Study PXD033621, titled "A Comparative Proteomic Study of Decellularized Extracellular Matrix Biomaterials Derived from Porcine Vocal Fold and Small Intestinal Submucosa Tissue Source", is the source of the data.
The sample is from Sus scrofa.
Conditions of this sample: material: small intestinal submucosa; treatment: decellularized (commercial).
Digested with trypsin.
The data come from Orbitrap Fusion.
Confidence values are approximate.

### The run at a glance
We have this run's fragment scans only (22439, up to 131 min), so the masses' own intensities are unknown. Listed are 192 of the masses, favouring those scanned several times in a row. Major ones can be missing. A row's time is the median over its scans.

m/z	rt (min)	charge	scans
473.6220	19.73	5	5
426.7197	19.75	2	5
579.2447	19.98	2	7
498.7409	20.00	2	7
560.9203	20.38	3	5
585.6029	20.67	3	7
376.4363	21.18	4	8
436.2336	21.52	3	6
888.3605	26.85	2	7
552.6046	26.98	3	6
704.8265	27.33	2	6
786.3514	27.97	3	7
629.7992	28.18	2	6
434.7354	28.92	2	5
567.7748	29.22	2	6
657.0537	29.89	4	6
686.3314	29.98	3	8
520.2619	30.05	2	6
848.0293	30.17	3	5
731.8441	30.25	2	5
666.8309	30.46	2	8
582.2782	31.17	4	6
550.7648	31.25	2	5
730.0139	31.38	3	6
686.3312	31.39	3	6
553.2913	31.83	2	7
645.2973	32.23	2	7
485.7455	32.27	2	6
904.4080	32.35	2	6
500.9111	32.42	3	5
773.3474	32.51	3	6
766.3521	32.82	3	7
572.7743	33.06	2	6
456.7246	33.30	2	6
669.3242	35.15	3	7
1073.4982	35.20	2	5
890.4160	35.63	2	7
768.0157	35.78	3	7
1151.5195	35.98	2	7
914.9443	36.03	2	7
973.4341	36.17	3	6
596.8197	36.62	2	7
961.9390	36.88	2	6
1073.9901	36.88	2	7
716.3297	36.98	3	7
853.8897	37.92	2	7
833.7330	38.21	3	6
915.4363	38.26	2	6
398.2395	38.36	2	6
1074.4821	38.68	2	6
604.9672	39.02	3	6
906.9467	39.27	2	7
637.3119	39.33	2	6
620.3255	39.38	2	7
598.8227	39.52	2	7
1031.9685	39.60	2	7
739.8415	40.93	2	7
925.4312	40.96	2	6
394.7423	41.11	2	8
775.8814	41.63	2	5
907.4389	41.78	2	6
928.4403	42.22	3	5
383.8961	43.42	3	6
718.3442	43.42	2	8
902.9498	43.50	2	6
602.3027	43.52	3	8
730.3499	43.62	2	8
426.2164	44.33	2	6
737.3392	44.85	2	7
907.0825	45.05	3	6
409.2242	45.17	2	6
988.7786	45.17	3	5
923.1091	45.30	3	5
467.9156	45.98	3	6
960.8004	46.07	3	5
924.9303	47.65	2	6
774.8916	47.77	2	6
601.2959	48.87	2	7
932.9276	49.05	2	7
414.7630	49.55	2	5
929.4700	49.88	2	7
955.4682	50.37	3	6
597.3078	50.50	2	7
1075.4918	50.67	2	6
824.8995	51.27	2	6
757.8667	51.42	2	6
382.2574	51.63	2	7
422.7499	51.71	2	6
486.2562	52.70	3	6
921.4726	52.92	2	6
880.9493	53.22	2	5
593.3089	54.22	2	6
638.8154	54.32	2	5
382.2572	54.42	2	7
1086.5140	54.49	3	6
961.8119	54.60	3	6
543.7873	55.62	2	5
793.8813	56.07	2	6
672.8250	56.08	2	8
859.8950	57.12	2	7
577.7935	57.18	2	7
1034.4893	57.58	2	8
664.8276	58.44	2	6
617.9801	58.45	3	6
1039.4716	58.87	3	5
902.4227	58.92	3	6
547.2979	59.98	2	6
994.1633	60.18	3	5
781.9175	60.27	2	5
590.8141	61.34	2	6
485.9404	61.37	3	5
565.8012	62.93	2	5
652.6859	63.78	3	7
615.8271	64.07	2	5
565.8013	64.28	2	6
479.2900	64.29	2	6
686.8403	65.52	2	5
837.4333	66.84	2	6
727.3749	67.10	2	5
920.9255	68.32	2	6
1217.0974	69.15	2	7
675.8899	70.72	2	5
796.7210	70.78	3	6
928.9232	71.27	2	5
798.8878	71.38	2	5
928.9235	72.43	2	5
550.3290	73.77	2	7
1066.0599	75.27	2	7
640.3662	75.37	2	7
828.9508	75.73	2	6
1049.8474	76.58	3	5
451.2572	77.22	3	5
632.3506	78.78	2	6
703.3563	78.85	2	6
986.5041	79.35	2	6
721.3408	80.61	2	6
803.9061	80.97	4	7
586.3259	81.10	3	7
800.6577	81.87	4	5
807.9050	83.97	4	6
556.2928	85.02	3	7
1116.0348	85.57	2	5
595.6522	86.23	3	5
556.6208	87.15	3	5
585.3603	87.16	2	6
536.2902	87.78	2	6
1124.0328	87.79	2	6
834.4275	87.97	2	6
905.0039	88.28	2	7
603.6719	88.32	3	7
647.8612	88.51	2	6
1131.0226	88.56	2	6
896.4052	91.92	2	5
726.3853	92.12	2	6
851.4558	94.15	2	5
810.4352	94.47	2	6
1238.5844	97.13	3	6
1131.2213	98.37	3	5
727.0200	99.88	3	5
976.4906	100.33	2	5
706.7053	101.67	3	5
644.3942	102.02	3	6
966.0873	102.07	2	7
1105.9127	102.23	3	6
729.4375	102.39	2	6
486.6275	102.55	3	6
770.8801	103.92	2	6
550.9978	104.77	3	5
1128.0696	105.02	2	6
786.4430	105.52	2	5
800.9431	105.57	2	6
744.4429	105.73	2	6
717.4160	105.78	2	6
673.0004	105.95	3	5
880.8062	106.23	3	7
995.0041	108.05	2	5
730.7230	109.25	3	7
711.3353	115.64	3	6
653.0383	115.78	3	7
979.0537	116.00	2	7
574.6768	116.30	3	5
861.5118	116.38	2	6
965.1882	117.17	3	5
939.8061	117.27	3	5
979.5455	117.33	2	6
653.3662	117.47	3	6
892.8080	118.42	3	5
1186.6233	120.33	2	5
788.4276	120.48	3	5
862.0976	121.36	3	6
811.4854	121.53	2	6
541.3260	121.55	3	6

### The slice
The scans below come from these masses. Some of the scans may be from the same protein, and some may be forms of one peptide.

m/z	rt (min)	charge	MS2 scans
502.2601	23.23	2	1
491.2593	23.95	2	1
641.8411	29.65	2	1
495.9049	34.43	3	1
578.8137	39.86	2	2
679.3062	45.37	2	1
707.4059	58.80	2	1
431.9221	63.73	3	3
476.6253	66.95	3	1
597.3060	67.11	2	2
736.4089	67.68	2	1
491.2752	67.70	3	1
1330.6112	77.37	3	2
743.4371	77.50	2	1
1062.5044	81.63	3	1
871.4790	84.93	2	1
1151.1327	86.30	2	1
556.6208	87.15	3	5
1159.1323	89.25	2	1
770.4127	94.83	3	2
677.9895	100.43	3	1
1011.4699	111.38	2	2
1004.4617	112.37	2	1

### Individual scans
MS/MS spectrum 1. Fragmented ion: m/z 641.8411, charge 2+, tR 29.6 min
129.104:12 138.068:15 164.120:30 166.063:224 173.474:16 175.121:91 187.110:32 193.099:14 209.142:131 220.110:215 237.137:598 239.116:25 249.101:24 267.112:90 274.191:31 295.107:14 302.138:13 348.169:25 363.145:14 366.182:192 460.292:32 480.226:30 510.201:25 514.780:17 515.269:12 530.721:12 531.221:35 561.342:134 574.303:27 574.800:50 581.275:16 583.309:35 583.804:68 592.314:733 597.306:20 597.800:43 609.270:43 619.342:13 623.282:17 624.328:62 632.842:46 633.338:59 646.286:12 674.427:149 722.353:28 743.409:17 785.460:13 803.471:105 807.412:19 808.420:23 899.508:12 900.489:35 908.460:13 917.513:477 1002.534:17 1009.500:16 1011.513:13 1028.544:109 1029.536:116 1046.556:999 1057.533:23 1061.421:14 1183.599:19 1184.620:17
Ions assigned:
  175.121 y1
  209.142 a2
  237.137 b2
  239.116 int HE-28
  249.101 int HE-18
  267.112 int HE
  274.191 y2
  348.169 b3-18
  366.182 b3
  460.292 y3
  480.226 b4
  510.201 int HENE
  514.780 y8-18(2+)
  515.269 y8-17(2+)
  561.342 y4
  581.275 a5
  583.309 y9-18(2+)
  583.804 y9-17(2+)
  592.314 y9(2+)
  609.270 b5
  632.842 parent-18(2+)
  633.338 parent-17(2+)
  674.427 y5
  722.353 b6
  785.460 y6-18
  803.471 y6
  899.508 y7-18
  900.489 y7-17
  917.513 y7
  1009.500 b8
  1028.544 y8-18
  1029.536 y8-17
  1046.556 y8
Best hit: VHENEITK[+58.0055]VR
Probability: 75%
Could also be: something else - 25%
Protein: Decorin (DCN, Q9XSD9), if the peptide is right

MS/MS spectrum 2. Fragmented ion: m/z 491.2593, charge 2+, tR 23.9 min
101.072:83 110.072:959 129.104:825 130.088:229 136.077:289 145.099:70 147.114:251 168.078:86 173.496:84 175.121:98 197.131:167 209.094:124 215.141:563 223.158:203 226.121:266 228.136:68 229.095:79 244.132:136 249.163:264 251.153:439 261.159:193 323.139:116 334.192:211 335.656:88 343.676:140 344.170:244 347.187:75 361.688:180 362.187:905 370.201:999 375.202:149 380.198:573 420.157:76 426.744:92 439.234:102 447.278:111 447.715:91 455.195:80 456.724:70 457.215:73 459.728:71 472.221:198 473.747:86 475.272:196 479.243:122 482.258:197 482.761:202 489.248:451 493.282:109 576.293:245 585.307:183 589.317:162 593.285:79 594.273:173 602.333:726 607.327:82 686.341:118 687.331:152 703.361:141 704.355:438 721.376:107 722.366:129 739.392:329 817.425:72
Ions assigned:
  110.072 immonium H
  129.104 y1-18
  130.088 y1-17
  147.114 y1
  215.141 a2
  223.158 int LH-28
  228.136 int LN
  229.095 int NN
  244.132 y2-17
  251.153 int LH
  261.159 y2
  361.688 y6-17(2+)
  362.187 b3-18
  370.201 y6(2+)
  375.202 y3
  380.198 b3
  426.744 y7(2+)
  472.221 y4-17
  475.272 b4-18
  479.243 int HLNN
  482.258 parent-18(2+)
  482.761 parent-18(2+) isotope
  489.248 y4
  493.282 b4
  585.307 y5-17
  589.317 b5-18
  602.333 y5
  607.327 b5
  703.361 b6-18
  721.376 b6
  722.366 y6-17
  739.392 y6
Best hit: ELHLNNNK
Probability: 99%
Protein: Decorin (DCN, Q9XSD9)

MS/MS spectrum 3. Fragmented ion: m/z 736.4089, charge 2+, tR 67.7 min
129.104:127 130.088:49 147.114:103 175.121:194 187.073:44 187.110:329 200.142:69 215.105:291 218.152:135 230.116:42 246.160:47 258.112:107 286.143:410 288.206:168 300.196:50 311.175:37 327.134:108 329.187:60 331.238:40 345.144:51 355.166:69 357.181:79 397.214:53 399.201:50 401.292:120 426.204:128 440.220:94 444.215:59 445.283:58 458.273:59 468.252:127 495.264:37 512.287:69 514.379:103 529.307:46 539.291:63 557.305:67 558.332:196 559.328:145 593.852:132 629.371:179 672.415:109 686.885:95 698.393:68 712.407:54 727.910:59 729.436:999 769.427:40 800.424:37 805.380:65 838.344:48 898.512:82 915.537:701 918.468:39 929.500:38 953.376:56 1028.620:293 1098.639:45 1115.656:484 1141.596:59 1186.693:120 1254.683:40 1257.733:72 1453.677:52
Ions assigned:
  129.104 y1-18
  130.088 y1-17
  147.114 y1
  187.073 int DA
  187.110 a2
  200.142 y2-18
  215.105 b2
  218.152 y2
  230.116 int AAS
  258.112 int DAA
  286.143 b3
  300.196 int LK[+58.0055]
  329.187 a4
  331.238 y3
  345.144 int DAAS
  357.181 b4
  399.201 int GLNN
  426.204 b5-18
  444.215 b5
  445.283 y4
  458.273 y8(2+)
  529.307 a6
  539.291 b6-18
  557.305 b6
  558.332 y10(2+)
  559.328 y5
  593.852 y11(2+)
  629.371 y12(2+)
  672.415 y6
  686.885 y13(2+)
  712.407 y7-17
  727.910 parent-17(2+)
  729.436 y7
  800.424 b8
  898.512 y8-17
  915.537 y8
  1028.620 y9
  1098.639 y10-17
  1115.656 y10
  1141.596 b11
  1186.693 y11
  1254.683 b12
  1257.733 y12
Best hit: VDAASLK[+58.0055]GLNNLAK
Probability: 75%
Could also be: something else - 25%
Protein: Decorin (DCN, Q9XSD9), if the peptide is right

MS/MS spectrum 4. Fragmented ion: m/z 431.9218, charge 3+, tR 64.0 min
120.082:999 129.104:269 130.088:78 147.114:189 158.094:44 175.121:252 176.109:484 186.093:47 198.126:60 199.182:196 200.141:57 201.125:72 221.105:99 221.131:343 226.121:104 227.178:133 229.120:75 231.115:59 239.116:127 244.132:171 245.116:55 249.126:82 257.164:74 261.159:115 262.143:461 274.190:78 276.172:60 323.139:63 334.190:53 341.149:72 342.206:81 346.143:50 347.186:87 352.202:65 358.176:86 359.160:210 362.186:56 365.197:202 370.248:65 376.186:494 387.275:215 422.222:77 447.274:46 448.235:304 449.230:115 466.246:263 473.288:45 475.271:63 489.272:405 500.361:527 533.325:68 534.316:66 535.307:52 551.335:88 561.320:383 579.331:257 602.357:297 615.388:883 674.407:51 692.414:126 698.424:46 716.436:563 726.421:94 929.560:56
Ions assigned:
  129.104 y1-18
  130.088 y1-17
  147.114 y1
  200.141 a2
  244.132 y2-18
  245.116 y2-17
  262.143 y2
  334.190 int LHT-18
  347.186 b3-18
  352.202 int LHT
  358.176 y3-18
  359.160 y3-17
  365.197 b3
  376.186 y3
  448.235 b4-18
  466.246 b4
  489.272 y4
  551.335 a5
  561.320 b5-18
  579.331 b5
  602.357 y5
  674.407 b6-18
  692.414 b6
Best hit: NLHTLILINN[+0.9840]K
Probability: 75%
Could also be: NLHTLILIN[+0.9840]NK - 25%
Protein: Decorin (DCN, Q9XSD9)

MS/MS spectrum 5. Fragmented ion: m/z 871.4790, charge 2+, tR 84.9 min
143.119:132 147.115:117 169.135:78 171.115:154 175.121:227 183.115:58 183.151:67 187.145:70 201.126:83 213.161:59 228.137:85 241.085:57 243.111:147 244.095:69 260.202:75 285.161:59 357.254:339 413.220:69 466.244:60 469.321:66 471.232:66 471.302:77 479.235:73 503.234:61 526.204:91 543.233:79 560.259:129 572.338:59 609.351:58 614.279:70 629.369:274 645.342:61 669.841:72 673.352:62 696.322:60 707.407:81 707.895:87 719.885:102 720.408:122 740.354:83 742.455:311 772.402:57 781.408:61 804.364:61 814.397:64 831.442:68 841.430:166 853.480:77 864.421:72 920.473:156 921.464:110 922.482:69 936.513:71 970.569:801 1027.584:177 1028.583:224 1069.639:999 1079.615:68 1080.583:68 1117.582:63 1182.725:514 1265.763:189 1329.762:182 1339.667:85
Ions assigned:
  143.119 a2
  147.115 y1
  171.115 b2
  213.161 int IV
  228.137 int LN
  243.111 int NQ
  260.202 y2
  285.161 b3
  357.254 y3
  413.220 b4
  471.302 y4
  503.234 int LNQM[+15.9949]
  543.233 b5-17
  560.259 b5
  629.369 y6
  720.408 y13-18(2+)
  742.455 y7
  970.569 y9
  1069.639 y10
  1182.725 y11
  1265.763 y12-64
  1329.762 y12
Best hit: GLNQM[+15.9949]IVVELGTNPLK
Probability: 99%
Protein: Decorin (DCN, Q9XSD9)

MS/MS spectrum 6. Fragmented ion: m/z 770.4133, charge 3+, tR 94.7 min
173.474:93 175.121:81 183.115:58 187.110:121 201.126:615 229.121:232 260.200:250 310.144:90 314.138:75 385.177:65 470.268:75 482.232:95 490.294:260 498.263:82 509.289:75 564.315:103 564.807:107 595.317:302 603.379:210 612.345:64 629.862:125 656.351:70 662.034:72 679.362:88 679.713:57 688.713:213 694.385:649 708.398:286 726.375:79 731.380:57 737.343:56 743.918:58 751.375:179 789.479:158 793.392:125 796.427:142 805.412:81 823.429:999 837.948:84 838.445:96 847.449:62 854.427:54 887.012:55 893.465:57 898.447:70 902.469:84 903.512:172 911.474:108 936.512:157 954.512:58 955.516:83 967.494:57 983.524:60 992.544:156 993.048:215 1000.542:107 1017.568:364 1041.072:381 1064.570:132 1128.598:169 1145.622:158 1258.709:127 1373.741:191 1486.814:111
Ions assigned:
  201.126 a2
  229.121 b2
  260.200 y2
  310.144 int PPD
  314.138 int PDT
  385.177 int PDTA
  470.268 int LDLQ
  482.232 int PPDTA
  490.294 y4
  498.263 int PDTAL
  509.289 y8(2+)
  564.315 y9-18(2+)
  564.807 y9-17(2+)
  595.317 int PPDTAL
  603.379 y5
  629.862 y10(2+)
  662.034 y17(3+)
  694.385 y18(3+)
  743.918 y12(2+)
  789.479 y6
  805.412 b8-18
  823.429 b8
  936.512 b9
  992.544 y17(2+)
  993.048 y17(2+) isotope
  1000.542 y8-17
  1017.568 y8
  1041.072 y18(2+)
  1128.598 y9-17
  1145.622 y9
  1258.709 y10
  1373.741 y11
  1486.814 y12
Best hit: DLPPDTALLDLQNNK[+58.0055]ITEIK
Probability: 75%
Could also be: something else - 25%
Protein: Decorin (DCN, Q9XSD9), if the peptide is right

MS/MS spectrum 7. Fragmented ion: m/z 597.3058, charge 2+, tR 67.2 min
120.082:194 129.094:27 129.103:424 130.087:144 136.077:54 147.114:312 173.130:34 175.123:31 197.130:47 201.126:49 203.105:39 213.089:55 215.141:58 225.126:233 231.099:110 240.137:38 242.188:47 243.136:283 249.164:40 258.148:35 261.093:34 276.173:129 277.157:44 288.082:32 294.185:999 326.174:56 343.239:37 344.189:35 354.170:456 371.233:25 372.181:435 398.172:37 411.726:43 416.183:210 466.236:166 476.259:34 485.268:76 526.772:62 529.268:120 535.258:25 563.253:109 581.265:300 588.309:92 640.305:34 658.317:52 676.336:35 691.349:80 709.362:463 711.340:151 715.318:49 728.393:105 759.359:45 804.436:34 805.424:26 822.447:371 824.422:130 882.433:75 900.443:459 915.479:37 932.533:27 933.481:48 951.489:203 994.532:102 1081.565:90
Ions assigned:
  120.082 immonium F
  129.103 y1-18
  130.087 y1-17
  147.114 y1
  203.105 int TE-28
  213.089 int TE-18
  215.141 a2
  225.126 b2-18
  231.099 int TE
  242.188 int IK
  243.136 b2
  276.173 y2-18
  277.157 y2-17
  294.185 y2
  344.189 a3
  354.170 b3-18
  371.233 int EIK
  372.181 b3
  411.726 y7(2+)
  416.183 int KDGD
  466.236 y4
  485.268 b4
  526.772 y9(2+)
  563.253 y5-18
  581.265 y5
  588.309 parent-18(2+)
  691.349 y6-18
  709.362 y6
  728.393 b6
  804.436 y7-18
  805.424 y7-17
  822.447 y7
  882.433 b8-18
  900.443 b8
  933.481 y8-18
  951.489 y8
Best hit: [+27.9949]-ITEIKDGDFK
Probability: 90%
Protein: Decorin (DCN, Q9XSD9)

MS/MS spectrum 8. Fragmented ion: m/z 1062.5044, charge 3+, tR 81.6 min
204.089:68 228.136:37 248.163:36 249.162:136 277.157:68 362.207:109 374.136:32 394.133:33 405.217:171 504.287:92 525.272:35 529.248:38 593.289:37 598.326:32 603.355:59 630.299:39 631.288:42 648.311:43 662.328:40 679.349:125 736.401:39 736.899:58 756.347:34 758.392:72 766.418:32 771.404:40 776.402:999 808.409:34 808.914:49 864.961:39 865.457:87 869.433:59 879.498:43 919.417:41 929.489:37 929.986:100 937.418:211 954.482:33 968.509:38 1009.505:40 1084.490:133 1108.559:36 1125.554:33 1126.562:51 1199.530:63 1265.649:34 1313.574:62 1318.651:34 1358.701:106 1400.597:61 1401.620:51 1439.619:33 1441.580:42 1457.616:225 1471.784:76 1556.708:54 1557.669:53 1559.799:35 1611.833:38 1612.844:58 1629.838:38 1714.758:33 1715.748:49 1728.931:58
Ions assigned:
  228.136 int QV
  248.163 y2
  249.162 a2
  277.157 b2
  362.207 y3
  374.136 int GSND
  405.217 b3
  504.287 b4
  525.272 y4
  529.248 int PPGYN
  603.355 b5
  630.299 int PPGYNT
  662.328 y6-17
  679.349 y6
  736.401 b12(2+)
  736.899 b12(2+) isotope
  758.392 y7-18
  766.418 b6
  771.404 b13-17(2+)
  776.402 y7
  864.961 b15(2+)
  879.498 b7
  937.418 y8
  1084.490 y9
  1358.701 b11
  1400.597 y12
  1457.616 y13
  1471.784 b12
  1611.833 b14-18
  1612.844 b14-18 isotope
  1714.758 y16
  1715.748 y16 isotope
  1728.931 b15
Best hit: YIQVVYLHNNNISAVGSNDFC[+58.0055]PPGYNTK
Probability: 99%
Protein: Decorin (DCN, Q9XSD9)

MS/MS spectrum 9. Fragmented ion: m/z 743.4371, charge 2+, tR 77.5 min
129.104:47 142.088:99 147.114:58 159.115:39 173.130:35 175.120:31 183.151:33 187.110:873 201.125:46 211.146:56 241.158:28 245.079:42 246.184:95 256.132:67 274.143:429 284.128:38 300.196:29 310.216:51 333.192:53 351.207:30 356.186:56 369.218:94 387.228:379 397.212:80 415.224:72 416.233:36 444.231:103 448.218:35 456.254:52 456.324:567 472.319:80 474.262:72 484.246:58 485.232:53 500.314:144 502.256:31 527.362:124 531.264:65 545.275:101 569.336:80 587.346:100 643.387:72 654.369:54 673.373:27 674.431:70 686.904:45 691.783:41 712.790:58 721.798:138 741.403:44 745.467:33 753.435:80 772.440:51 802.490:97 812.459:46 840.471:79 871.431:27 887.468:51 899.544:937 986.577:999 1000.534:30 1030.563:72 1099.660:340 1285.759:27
Ions assigned:
  129.104 y1-18
  147.114 y1
  173.130 a2
  183.151 int PL-28
  201.125 b2
  211.146 int PL
  246.184 y2
  256.132 int SK[+58.0055]-18
  274.143 int SK[+58.0055]
  300.196 int K[+58.0055]I
  310.216 int PLV
  369.218 b3-18
  387.228 b3
  444.231 int PGAFA
  456.324 y4
  472.319 a4
  474.262 int SK[+58.0055]IS
  500.314 b4
  527.362 y5
  569.336 b5-18
  587.346 b5
  643.387 y12(2+)
  674.431 y6
  686.904 y13(2+)
  745.467 y7
  802.490 y8
  812.459 b8
  899.544 y9
  986.577 y10
  1030.563 b10
  1099.660 y11
  1285.759 y12
Best hit: ISK[+58.0055]ISPGAFAPLVK
Probability: 75%
Could also be: something else - 25%
Protein: Decorin (DCN, Q9XSD9), if the peptide is right

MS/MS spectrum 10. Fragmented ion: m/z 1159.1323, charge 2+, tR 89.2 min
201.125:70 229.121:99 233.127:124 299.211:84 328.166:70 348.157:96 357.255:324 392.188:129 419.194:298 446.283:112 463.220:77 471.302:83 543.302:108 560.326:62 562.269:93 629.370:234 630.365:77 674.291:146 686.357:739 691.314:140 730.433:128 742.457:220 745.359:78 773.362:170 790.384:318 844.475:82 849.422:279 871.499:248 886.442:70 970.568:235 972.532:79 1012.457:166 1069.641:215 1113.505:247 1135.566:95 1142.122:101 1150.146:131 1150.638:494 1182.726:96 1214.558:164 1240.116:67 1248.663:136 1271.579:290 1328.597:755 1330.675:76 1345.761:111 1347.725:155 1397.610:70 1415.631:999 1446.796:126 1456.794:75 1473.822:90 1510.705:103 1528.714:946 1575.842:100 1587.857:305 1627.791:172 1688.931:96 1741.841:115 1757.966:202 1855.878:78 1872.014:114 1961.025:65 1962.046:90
Compared with scan 5, this peptide measures about 575.31 Da heavier. Recurring here: scan 5's y3, y4, y6, y7, y9, y10 and y11. Moved by the same mass: that scan's b5 to 1135.566 (b10 here).
Ions assigned:
  299.211 b3
  357.255 y3
  446.283 b4
  471.302 y4
  543.302 b5-17
  560.326 b5
  629.370 y6
  730.433 b7
  742.457 y7
  844.475 b8
  871.499 y8
  970.568 y9
  972.532 b9
  1069.641 y10
  1135.566 b10
  1150.146 parent-18(2+)
  1150.638 parent-17(2+)
  1182.726 y11
  1248.663 b11
  1345.761 y12
  1347.725 b12
  1446.796 b13
  1456.794 y13-17
  1473.822 y13
  1575.842 b14
  1587.857 y14
  1688.931 b15
  1757.966 y16
  1872.014 y17
  1961.025 b18
Best hit: KAVFNGLNQM[+31.9898]IVVELGTNPLK
Probability: 90%
Protein: Decorin (DCN, Q9XSD9)

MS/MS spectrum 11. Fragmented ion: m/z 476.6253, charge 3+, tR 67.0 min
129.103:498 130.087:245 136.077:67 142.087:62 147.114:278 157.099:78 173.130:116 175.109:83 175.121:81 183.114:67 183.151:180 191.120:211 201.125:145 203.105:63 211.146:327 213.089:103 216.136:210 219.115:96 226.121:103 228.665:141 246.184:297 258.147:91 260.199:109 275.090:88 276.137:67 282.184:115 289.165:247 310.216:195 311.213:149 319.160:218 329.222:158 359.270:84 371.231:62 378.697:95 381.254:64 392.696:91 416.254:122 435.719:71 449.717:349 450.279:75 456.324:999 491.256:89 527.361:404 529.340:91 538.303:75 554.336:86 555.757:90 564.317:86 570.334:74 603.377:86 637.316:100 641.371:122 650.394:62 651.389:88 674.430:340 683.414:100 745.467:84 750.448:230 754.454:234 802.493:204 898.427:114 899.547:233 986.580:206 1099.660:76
Ions assigned:
  129.103 y1-18
  130.087 y1-17
  147.114 y1
  173.130 a2
  183.114 b2-18
  183.151 int PL-28
  191.120 int AF-28
  201.125 b2
  211.146 int PL
  216.136 int SK
  219.115 int AF
  226.121 int PGA
  228.665 y4(2+)
  246.184 y2
  276.137 int GAF
  282.184 int APL
  310.216 int PLV
  311.213 b3-18
  329.222 b3
  359.270 y3
  381.254 int APLV
  416.254 int SKIS
  450.279 y9(2+)
  456.324 y4
  527.361 y5
  529.340 b5
  674.430 y6
  683.414 b7
  745.467 y7
  754.454 b8
  802.493 y8
  899.547 y9
  986.580 y10
  1099.660 y11
Best hit: ISKISPGAFAPLVK
Probability: 99%
Protein: Decorin (DCN, Q9XSD9)

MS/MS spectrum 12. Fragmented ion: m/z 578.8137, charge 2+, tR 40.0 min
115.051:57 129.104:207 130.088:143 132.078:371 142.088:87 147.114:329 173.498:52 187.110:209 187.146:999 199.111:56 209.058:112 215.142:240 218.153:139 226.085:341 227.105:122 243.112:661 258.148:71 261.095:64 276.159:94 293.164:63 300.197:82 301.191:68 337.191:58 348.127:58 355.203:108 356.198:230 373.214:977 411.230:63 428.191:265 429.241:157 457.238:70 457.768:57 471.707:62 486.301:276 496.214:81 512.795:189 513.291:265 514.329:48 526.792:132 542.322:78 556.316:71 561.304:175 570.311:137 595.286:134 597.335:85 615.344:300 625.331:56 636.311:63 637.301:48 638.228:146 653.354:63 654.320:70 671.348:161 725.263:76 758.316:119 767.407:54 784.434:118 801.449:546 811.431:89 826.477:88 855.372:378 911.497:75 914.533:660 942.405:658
Ions assigned:
  129.104 y1-18
  130.088 y1-17
  147.114 y1
  199.111 int PE-28
  226.085 b2-17
  227.105 int PE
  243.112 b2
  258.148 y2-18
  276.159 y2
  300.197 int LK[+58.0055]
  355.203 y3-18
  356.198 b3
  373.214 y3
  411.230 int LK[+58.0055]E-18
  429.241 int LK[+58.0055]E
  457.768 y7(2+)
  486.301 y4
  512.795 y8-18(2+)
  513.291 y8-17(2+)
  570.311 parent-17(2+)
  597.335 y5-18
  615.344 y5
  654.320 b5-17
  671.348 b5
  767.407 b6-17
  784.434 b6
  801.449 y6
  914.533 y7
Best hit: NQLK[+58.0055]ELPEK
Probability: 75%
Could also be: something else - 25%
Protein: Decorin (DCN, Q9XSD9), if the peptide is right

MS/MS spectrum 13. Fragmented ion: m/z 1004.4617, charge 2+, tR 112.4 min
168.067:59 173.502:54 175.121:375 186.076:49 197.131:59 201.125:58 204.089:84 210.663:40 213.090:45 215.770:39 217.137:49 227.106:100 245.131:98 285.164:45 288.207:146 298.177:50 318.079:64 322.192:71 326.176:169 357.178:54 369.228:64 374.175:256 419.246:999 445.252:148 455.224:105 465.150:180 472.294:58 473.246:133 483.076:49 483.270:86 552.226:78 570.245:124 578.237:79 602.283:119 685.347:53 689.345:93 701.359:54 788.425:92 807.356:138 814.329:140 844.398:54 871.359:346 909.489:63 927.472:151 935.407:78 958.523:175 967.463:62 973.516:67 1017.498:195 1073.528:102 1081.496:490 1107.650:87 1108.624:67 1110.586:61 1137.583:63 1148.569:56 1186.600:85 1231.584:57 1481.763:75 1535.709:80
Ions assigned:
  175.121 y1
  197.131 int VP
  213.090 int PD
  217.137 a2
  227.106 int PE
  245.131 b2
  322.192 y2
  326.176 int PEV
  374.175 b3
  419.246 y3
  445.252 a4
  473.246 b4
  570.245 y4
  814.329 y6
  871.359 y7
  1081.496 y9
  1137.583 b10
  1535.709 y13
Best hit: FPEVPDLEPLGP[+15.9949]MC[+47.9847]PFR
Probability: 45%
Could also be: FPEVPDLEPLGPM[+15.9949]C[+47.9847]PFR - 45%
Protein: a variant or close relative of Decorin (DCN, Q9XSD9)

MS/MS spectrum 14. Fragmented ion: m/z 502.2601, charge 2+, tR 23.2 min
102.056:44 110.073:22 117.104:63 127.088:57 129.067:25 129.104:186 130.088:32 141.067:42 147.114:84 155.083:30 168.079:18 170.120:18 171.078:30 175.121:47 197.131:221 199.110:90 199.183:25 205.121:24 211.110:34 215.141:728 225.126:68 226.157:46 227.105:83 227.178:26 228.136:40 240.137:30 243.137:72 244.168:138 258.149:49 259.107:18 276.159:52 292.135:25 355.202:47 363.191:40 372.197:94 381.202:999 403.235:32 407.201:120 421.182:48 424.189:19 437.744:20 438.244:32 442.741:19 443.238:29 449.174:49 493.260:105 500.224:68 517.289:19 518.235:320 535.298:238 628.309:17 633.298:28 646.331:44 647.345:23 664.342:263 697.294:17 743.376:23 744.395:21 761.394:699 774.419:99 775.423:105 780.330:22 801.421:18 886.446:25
Ions assigned:
  102.056 a1
  129.104 y1-18
  130.088 y1-17
  147.114 y1
  199.110 int PE-28
  215.141 a2
  225.126 b2-18
  226.157 y2-18
  227.105 int PE
  240.137 int EK-18
  243.137 b2
  244.168 y2
  258.149 int EK
  292.135 int KM[+31.9898]
  355.202 int PEK
  372.197 y6-18(2+)
  381.202 y6(2+)
  407.201 y3
  421.182 int EKM[+31.9898]
  437.744 y7(2+)
  493.260 parent-18(2+)
  517.289 y4-18
  518.235 int PEKM[+31.9898]
  535.298 y4
  646.331 y5-18
  664.342 y5
  761.394 y6
Best hit: ELPEKM[+31.9898]PK
Probability: 90%
Protein: Decorin (DCN, Q9XSD9)

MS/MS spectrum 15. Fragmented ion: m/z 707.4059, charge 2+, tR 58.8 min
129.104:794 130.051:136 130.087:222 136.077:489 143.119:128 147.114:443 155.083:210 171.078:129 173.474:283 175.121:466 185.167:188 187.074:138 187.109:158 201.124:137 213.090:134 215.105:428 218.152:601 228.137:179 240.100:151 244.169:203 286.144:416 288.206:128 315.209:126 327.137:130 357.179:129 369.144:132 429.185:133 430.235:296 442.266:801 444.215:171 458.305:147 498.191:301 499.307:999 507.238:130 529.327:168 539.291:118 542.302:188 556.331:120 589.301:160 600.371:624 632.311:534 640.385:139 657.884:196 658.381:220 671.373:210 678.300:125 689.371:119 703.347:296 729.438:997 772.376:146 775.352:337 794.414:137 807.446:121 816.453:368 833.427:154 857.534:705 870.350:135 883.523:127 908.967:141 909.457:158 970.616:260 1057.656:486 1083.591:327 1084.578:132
Ions assigned:
  129.104 y1-18
  130.087 y1-17
  147.114 y1
  187.109 a2
  201.124 y2-17
  215.105 b2
  218.152 y2
  286.144 b3
  357.179 b4
  444.215 b5
  529.327 y10(2+)
  539.291 b6-18
  542.302 b11(2+)
  556.331 y11-17(2+)
  600.371 y12(2+)
  657.884 y13(2+)
  658.381 y13(2+) isotope
  729.438 y7
  857.534 y8
  970.616 y9
  1057.656 y10
  1083.591 b11
Best hit: VDAASLKGLNNLAK
Probability: 99%
Protein: Decorin (DCN, Q9XSD9)

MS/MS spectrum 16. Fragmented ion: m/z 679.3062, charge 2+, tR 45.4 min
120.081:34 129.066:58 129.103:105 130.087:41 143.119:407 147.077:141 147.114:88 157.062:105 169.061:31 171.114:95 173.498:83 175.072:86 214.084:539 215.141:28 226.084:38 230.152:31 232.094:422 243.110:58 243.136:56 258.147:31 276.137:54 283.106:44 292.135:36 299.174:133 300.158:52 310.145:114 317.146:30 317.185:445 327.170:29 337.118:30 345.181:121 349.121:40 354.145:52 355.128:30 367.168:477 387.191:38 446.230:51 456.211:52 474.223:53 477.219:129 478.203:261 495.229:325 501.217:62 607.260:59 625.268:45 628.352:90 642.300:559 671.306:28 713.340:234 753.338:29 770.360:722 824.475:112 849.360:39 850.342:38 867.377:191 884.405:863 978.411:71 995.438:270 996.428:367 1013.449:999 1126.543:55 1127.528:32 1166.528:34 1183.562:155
Ions assigned:
  120.081 immonium F
  129.066 int GA
  129.103 y1-18
  130.087 y1-17
  143.119 int GI-28
  147.077 a2
  147.114 y1
  157.062 b2-18
  171.114 int GI
  175.072 b2
  214.084 b3-18
  215.141 int IE-28
  232.094 b3
  243.110 int NGA
  243.136 int IE
  258.147 int SGI
  276.137 int FQ
  292.135 y2-18
  300.158 int GIE
  310.145 y2
  317.185 a4
  327.170 b4-18
  345.181 b4
  349.121 int QGM[+31.9898]
  367.168 y3
  387.191 int SGIE
  446.230 a5
  456.211 b5-18
  474.223 b5
  477.219 y4-18
  478.203 y4-17
  495.229 y4
  625.268 y5-17
  642.300 y5
  713.340 y6
  753.338 y7-17
  770.360 y7
  867.377 y8-17
  884.405 y8
  995.438 y9-18
  996.428 y9-17
  1013.449 y9
  1126.543 y10
  1166.528 y11-17
  1183.562 y11
Best hit: SSGIENGAFQGM[+31.9898]K
Probability: 90%
Protein: Decorin (DCN, Q9XSD9)

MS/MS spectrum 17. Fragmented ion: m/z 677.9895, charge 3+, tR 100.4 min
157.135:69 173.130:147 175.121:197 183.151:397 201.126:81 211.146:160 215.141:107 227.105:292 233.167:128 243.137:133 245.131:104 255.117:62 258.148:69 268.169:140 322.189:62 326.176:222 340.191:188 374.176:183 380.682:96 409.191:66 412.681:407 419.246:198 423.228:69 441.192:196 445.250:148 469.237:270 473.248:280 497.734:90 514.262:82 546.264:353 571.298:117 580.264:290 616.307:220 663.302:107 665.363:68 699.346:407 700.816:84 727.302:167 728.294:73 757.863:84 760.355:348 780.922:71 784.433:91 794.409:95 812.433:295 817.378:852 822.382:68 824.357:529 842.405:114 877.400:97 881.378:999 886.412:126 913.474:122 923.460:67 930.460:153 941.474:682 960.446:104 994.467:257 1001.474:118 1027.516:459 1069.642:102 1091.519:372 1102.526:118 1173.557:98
Ions assigned:
  175.121 y1
  183.151 int PL-28
  211.146 int PL
  215.141 int EL-28
  227.105 int PE
  243.137 int EL
  245.131 b2
  268.169 int PLG
  322.189 y2
  326.176 int PEV
  340.191 int PEL
  374.176 b3
  380.682 y6-64(2+)
  409.191 y7-64(2+)
  412.681 y6(2+)
  419.246 y3
  423.228 int PEVP
  441.192 y7(2+)
  445.250 a4
  469.237 int PELE
  473.248 b4
  497.734 y8(2+)
  514.262 y9-64(2+)
  546.264 y9(2+)
  580.264 y4
  663.302 y5-64
  665.363 int PEVPEL
  699.346 b6
  727.302 y5
  760.355 y6-64
  784.433 a7
  812.433 b7
  817.378 y7-64
  824.357 y6
  881.378 y7
  913.474 a8
  923.460 b8-18
  930.460 y8-64
  941.474 b8
  994.467 y8
  1027.516 y9-64
  1091.519 y9
Best hit: FPEVPELEPLGPM[+15.9949]C[+58.0055]PFR
Probability: 99%
Protein: Decorin (DCN, Q9XSD9)

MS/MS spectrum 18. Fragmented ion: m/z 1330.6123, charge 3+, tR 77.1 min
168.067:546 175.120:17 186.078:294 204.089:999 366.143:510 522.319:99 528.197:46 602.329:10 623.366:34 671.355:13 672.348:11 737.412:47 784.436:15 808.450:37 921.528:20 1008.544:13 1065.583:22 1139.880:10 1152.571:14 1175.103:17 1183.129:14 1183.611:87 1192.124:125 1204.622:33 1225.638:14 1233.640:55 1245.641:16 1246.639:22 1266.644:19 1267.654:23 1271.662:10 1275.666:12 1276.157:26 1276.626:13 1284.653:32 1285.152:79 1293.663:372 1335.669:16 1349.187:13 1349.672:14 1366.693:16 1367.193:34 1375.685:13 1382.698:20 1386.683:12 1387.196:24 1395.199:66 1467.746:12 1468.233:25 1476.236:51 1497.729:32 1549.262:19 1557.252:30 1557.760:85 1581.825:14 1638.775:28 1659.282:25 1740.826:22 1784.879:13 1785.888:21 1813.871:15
Ions assigned:
  168.067 oxonium HexNAc-2H2O
  175.120 y1
  186.078 oxonium HexNAc-H2O
  204.089 oxonium HexNAc
  366.143 oxonium HexHexNAc
  522.319 y4
  528.197 oxonium Hex2HexNAc
  602.329 b6
  623.366 y5
  671.355 b7-18
  672.348 b7-17
  737.412 y6
  784.436 b8-18
  808.450 y7
  921.528 y8
  1008.544 y9
  1065.583 y10
  1192.124 Y0(2+)
  1204.622 b12
  1276.626 y12-18
  1293.663 Y1(2+)
  1366.693 Y1+Fuc(2+)
  1367.193 Y1+Fuc(2+) isotope
  1375.685 b14
  1395.199 Y2(2+)
  1468.233 Y2+Fuc(2+)
  1476.236 Y3(2+)
  1557.252 Y4(2+)
  1557.760 b16-18
  1581.825 y15
Best hit: LGLGFNSISTVDN[+1606.5867]GSLANTPHLR
Probability: 90%
Protein: Decorin (DCN, Q9XSD9)

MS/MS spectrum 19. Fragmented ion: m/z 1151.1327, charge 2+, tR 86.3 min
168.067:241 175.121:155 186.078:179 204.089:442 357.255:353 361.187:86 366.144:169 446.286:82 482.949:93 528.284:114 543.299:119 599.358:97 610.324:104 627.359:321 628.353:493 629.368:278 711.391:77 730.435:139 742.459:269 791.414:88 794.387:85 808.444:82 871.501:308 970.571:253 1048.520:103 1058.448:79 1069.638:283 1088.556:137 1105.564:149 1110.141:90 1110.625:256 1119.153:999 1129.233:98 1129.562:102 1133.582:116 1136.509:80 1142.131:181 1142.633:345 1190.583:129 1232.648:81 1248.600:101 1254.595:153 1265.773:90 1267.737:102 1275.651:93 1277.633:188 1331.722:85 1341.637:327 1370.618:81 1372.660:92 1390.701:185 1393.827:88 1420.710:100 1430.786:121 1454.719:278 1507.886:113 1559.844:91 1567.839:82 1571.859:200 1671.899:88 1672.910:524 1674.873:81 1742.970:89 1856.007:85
Relative to scan 5, this peptide measures about 559.31 Da heavier. Recurring here: that scan's y3, y6, y7, y9 and y10. Shifted by that mass: scan 5's b2 to 730.435 (b7 here).
Ions assigned:
  357.255 y3
  446.286 b4
  543.299 b5-17
  629.368 y6
  730.435 b7
  742.459 y7
  871.501 y8
  970.571 y9
  1069.638 y10
  1119.153 parent-64(2+)
  1142.131 parent-18(2+)
  1142.633 parent-17(2+)
  1232.648 b11
  1267.737 b12-64
  1331.722 b12
  1393.827 y13-64
  1430.786 b13
  1559.844 b14
  1571.859 y14
  1672.910 b15
  1856.007 y17
Best hit: KAVFNGLNQM[+15.9949]IVVELGTNPLK
Probability: 90%
Protein: Decorin (DCN, Q9XSD9)

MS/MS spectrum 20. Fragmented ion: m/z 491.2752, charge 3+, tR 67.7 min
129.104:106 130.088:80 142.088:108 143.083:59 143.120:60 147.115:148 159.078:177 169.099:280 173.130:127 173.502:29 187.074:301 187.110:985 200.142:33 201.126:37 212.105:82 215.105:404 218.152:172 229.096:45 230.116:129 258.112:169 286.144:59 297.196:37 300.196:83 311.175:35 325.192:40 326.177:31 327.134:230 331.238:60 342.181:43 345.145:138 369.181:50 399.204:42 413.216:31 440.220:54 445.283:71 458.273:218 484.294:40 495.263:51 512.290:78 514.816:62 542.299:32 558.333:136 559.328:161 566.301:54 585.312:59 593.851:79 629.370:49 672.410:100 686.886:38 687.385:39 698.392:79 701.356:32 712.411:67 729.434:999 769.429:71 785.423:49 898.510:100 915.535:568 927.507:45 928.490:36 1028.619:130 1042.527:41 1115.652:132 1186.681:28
Compared with scan 15, the neutral mass is about 58.01 Da heavier. Recurring here: scan 15's b2, b3, y1, y2 and y7. Shifted by that mass, divided by the ion's charge: that scan's y8 to 915.535, y9 to 1028.619, y10 to 1115.652, y10(2+) to 558.333, y12(2+) to 629.370.
Ions assigned:
  129.104 y1-18
  130.088 y1-17
  143.083 int AA
  147.115 y1
  159.078 int AS
  187.074 int DA
  187.110 a2
  200.142 y2-18
  201.126 y2-17
  212.105 int AAS-18
  215.105 b2
  218.152 y2
  229.096 int NN
  230.116 int AAS
  258.112 int DAA
  286.144 b3
  300.196 int LK[+58.0055]
  331.238 y3
  342.181 int LNN
  345.145 int DAAS
  399.204 int GLNN
  413.216 int NNLA
  445.283 y4
  458.273 y8(2+)
  514.816 y9(2+)
  542.299 y5-17
  558.333 y10(2+)
  559.328 y5
  593.851 y11(2+)
  629.370 y12(2+)
  672.410 y6
  686.886 y13(2+)
  687.385 y13(2+) isotope
  712.411 y7-17
  729.434 y7
  898.510 y8-17
  915.535 y8
  1028.619 y9
  1115.652 y10
Best hit: VDAASLK[+58.0055]GLNNLAK
Probability: 75%
Could also be: something else - 25%
Protein: Decorin (DCN, Q9XSD9), if the peptide is right

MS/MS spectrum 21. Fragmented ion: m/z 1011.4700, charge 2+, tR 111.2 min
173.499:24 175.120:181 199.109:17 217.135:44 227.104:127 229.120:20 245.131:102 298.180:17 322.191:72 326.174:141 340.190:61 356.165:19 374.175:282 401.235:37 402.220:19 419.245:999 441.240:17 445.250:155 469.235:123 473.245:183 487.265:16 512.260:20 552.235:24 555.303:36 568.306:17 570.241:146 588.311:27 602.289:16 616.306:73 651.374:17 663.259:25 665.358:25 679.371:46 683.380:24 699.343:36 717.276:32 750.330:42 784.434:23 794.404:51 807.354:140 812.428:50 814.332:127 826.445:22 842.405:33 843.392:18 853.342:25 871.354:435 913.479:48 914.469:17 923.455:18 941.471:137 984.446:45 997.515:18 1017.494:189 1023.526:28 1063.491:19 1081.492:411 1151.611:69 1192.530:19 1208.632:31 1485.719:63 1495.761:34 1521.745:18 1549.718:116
Relative to scan 17, this peptide measures about 10.02 Da lighter. Recurring here: that scan's b3, b4, b6, b7, b8, y1, y2 and y3. Moved by the same mass: that scan's y4 to 570.241, y5 to 717.276, y6 to 814.332, y7 to 871.354, y8 to 984.446.
Ions assigned:
  175.120 y1
  199.109 int PE-28
  217.135 a2
  227.104 int PE
  229.120 int EV
  245.131 b2
  322.191 y2
  326.174 int PEV
  340.190 int PEL
  356.165 b3-18
  374.175 b3
  401.235 y3-18
  402.220 y3-17
  419.245 y3
  445.250 a4
  469.235 int PELE
  473.245 b4
  512.260 int PLGPM[+15.9949]
  570.241 y4
  663.259 int PLGPM[+15.9949]C[+47.9847]
  665.358 int PEVPEL
  679.371 int PELEPL
  699.343 b6
  717.276 y5
  750.330 y6-64
  784.434 a7
  807.354 y7-64
  812.428 b7
  814.332 y6
  871.354 y7
  913.479 a8
  923.455 b8-18
  941.471 b8
  984.446 y8
  1017.494 y9-64
  1081.492 y9
  1151.611 b10
  1192.530 y10-18
  1208.632 b11
  1485.719 y13-64
  1549.718 y13
Best hit: FPEVPELEPLGPM[+15.9949]C[+47.9847]PFR
Probability: 70%
Could also be: FPEVPELEPLGP[+15.9949]MC[+47.9847]PFR - 20%
Protein: Decorin (DCN, Q9XSD9)

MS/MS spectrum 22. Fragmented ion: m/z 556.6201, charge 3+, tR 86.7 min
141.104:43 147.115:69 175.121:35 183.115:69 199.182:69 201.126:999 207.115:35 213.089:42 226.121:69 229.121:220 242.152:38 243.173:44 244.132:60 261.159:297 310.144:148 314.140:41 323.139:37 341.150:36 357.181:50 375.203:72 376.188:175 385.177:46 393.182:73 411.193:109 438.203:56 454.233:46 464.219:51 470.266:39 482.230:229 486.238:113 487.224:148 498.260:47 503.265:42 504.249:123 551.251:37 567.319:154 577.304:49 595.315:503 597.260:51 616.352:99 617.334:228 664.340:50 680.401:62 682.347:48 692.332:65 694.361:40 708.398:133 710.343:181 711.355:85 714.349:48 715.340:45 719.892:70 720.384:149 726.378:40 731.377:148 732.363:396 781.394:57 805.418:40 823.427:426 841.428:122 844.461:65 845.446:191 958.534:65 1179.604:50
Ions assigned:
  147.115 y1
  201.126 a2
  213.089 int PD
  229.121 b2
  242.152 int LQ
  244.132 y2-17
  261.159 y2
  310.144 int PPD
  314.140 int PDT
  357.181 int DLQ
  376.188 y3
  385.177 int PDTA
  411.193 int PPDT
  470.266 int LDLQ
  482.230 int PPDTA
  486.238 y4-18
  487.224 y4-17
  498.260 int PDTAL
  504.249 y4
  595.315 int PPDTAL
  617.334 y5
  682.347 a7
  692.332 b7-18
  710.343 b7
  714.349 y6-18
  715.340 y6-17
  720.384 y13(2+)
  732.363 y6
  805.418 b8-18
  823.427 b8
  845.446 y7
  958.534 y8
Best hit: DLPPDTALLDLQN[+0.9840]NK
Probability: 95%
Protein: Decorin (DCN, Q9XSD9)

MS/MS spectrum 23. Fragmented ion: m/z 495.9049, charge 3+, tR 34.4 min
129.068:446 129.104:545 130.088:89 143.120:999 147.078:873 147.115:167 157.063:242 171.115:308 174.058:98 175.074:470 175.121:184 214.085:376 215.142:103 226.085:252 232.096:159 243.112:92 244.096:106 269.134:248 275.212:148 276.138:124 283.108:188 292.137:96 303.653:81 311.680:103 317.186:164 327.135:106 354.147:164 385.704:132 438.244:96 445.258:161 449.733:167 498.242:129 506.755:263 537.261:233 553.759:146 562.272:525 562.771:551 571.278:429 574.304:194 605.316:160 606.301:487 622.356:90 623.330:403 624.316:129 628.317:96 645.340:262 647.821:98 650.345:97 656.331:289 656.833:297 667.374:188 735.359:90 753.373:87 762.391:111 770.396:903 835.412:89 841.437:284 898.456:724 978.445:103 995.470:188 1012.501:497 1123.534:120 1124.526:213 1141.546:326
Against scan 16, the neutral mass is about 128.10 Da heavier. Shared peaks include that scan's b2, b3 and y1. Shifted by that mass: scan 16's y2 to 438.244 (y3 here), y4 to 623.330 (y5 here), y5 to 770.396 (y6 here), y6 to 841.437 (y7 here), y7 to 898.456 (y8 here).
Ions assigned:
  129.068 int GA
  129.104 y1-18
  130.088 y1-17
  143.120 int GI-28
  147.078 a2
  147.115 y1
  157.063 b2-18
  171.115 int GI
  175.074 b2
  214.085 b3-18
  226.085 int EN-18
  232.096 b3
  243.112 int NGA
  244.096 int EN
  275.212 y2
  276.138 int FQ
  292.137 int M[+31.9898]K
  303.653 y5-17(2+)
  385.704 y6(2+)
  438.244 y3
  449.733 y8(2+)
  498.242 y9-17(2+)
  506.755 y9(2+)
  562.272 y10-18(2+)
  562.771 y10-18(2+) isotope
  571.278 y10(2+)
  606.301 y5-17
  623.330 y5
  647.821 y12-17(2+)
  656.331 y12(2+)
  656.833 y12(2+) isotope
  753.373 y6-17
  770.396 y6
  841.437 y7
  898.456 y8
  995.470 y9-17
  1012.501 y9
  1123.534 y10-18
  1124.526 y10-17
  1141.546 y10
Best hit: SSGIENGAFQGM[+31.9898]KK
Probability: 90%
Protein: Decorin (DCN, Q9XSD9)

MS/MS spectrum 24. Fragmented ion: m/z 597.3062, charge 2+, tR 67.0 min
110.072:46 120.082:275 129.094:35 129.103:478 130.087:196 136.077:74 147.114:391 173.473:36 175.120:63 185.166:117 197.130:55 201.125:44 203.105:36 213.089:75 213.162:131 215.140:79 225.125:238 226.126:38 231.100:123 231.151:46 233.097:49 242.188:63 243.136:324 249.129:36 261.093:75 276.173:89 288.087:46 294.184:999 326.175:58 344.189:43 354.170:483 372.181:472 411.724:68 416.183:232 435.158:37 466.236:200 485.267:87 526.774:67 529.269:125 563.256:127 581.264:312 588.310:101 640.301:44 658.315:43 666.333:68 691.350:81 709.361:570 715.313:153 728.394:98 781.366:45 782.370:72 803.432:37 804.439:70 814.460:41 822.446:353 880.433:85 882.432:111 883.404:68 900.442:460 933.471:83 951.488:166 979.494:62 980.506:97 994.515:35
Same precursor as scan 7 and at about the same time. Recurring here: that scan's y2, y4, y5, y6, y7, y7(2+), y8 and y9(2+).
Ions assigned:
  120.082 immonium F
  129.103 y1-18
  130.087 y1-17
  147.114 y1
  203.105 int TE-28
  213.089 int TE-18
  215.140 a2
  225.125 b2-18
  231.100 int TE
  242.188 int IK
  243.136 b2
  276.173 y2-18
  288.087 int DGD
  294.184 y2
  344.189 a3
  354.170 b3-18
  372.181 b3
  411.724 y7(2+)
  416.183 int KDGD
  435.158 int DGDF
  466.236 y4
  485.267 b4
  526.774 y9(2+)
  563.256 y5-18
  581.264 y5
  588.310 parent-18(2+)
  691.350 y6-18
  709.361 y6
  728.394 b6
  804.439 y7-18
  822.446 y7
  882.432 b8-18
  900.442 b8
  933.471 y8-18
  951.488 y8
Best hit: [+27.9949]-ITEIKDGDFK
Probability: 90%
Protein: Decorin (DCN, Q9XSD9)

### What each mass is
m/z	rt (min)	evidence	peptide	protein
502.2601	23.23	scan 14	ELPEKM[+31.9898]PK	DCN
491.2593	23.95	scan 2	ELHLNNNK	DCN
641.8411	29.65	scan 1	VHENEITK[+58.0055]VR (uncertain)	DCN, if the peptide is right
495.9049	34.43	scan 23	SSGIENGAFQGM[+31.9898]KK	DCN
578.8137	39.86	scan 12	NQLK[+58.0055]ELPEK (uncertain)	DCN, if the peptide is right
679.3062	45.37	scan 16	SSGIENGAFQGM[+31.9898]K	DCN
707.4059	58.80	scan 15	VDAASLKGLNNLAK	DCN
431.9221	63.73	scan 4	NLHTLILINN[+0.9840]K (site uncertain)	DCN
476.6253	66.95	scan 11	ISKISPGAFAPLVK	DCN
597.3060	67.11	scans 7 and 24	[+27.9949]-ITEIKDGDFK	DCN
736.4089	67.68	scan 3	VDAASLK[+58.0055]GLNNLAK (uncertain)	DCN, if the peptide is right
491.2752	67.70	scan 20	VDAASLK[+58.0055]GLNNLAK (uncertain)	DCN, if the peptide is right
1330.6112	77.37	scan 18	LGLGFNSISTVDN[+1606.5867]GSLANTPHLR	DCN
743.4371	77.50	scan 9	ISK[+58.0055]ISPGAFAPLVK (uncertain)	DCN, if the peptide is right
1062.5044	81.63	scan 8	YIQVVYLHNNNISAVGSNDFC[+58.0055]PPGYNTK	DCN
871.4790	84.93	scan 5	GLNQM[+15.9949]IVVELGTNPLK	DCN
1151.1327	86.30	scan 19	KAVFNGLNQM[+15.9949]IVVELGTNPLK	DCN
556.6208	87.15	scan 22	DLPPDTALLDLQN[+0.9840]NK	DCN
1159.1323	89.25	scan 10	KAVFNGLNQM[+31.9898]IVVELGTNPLK	DCN
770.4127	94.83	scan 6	DLPPDTALLDLQNNK[+58.0055]ITEIK (uncertain)	DCN, if the peptide is right
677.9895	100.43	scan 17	FPEVPELEPLGPM[+15.9949]C[+58.0055]PFR	DCN
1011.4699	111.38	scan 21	FPEVPELEPLGPM[+15.9949]C[+47.9847]PFR (site uncertain)	DCN
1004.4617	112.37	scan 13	FPEVPDLEPLGP[+15.9949]MC[+47.9847]PFR (site uncertain)	a variant or close relative of DCN

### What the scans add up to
- Scans 2, 4, 5, 7, 8, 10, 11, 13, 14, 15, 16, 17, 18, 19, 21, 22, 23 and 24: 15 peptides of Decorin (DCN, Q9XSD9) or of its close relatives. Scans 1, 3, 6, 9, 12 and 20 may belong here too.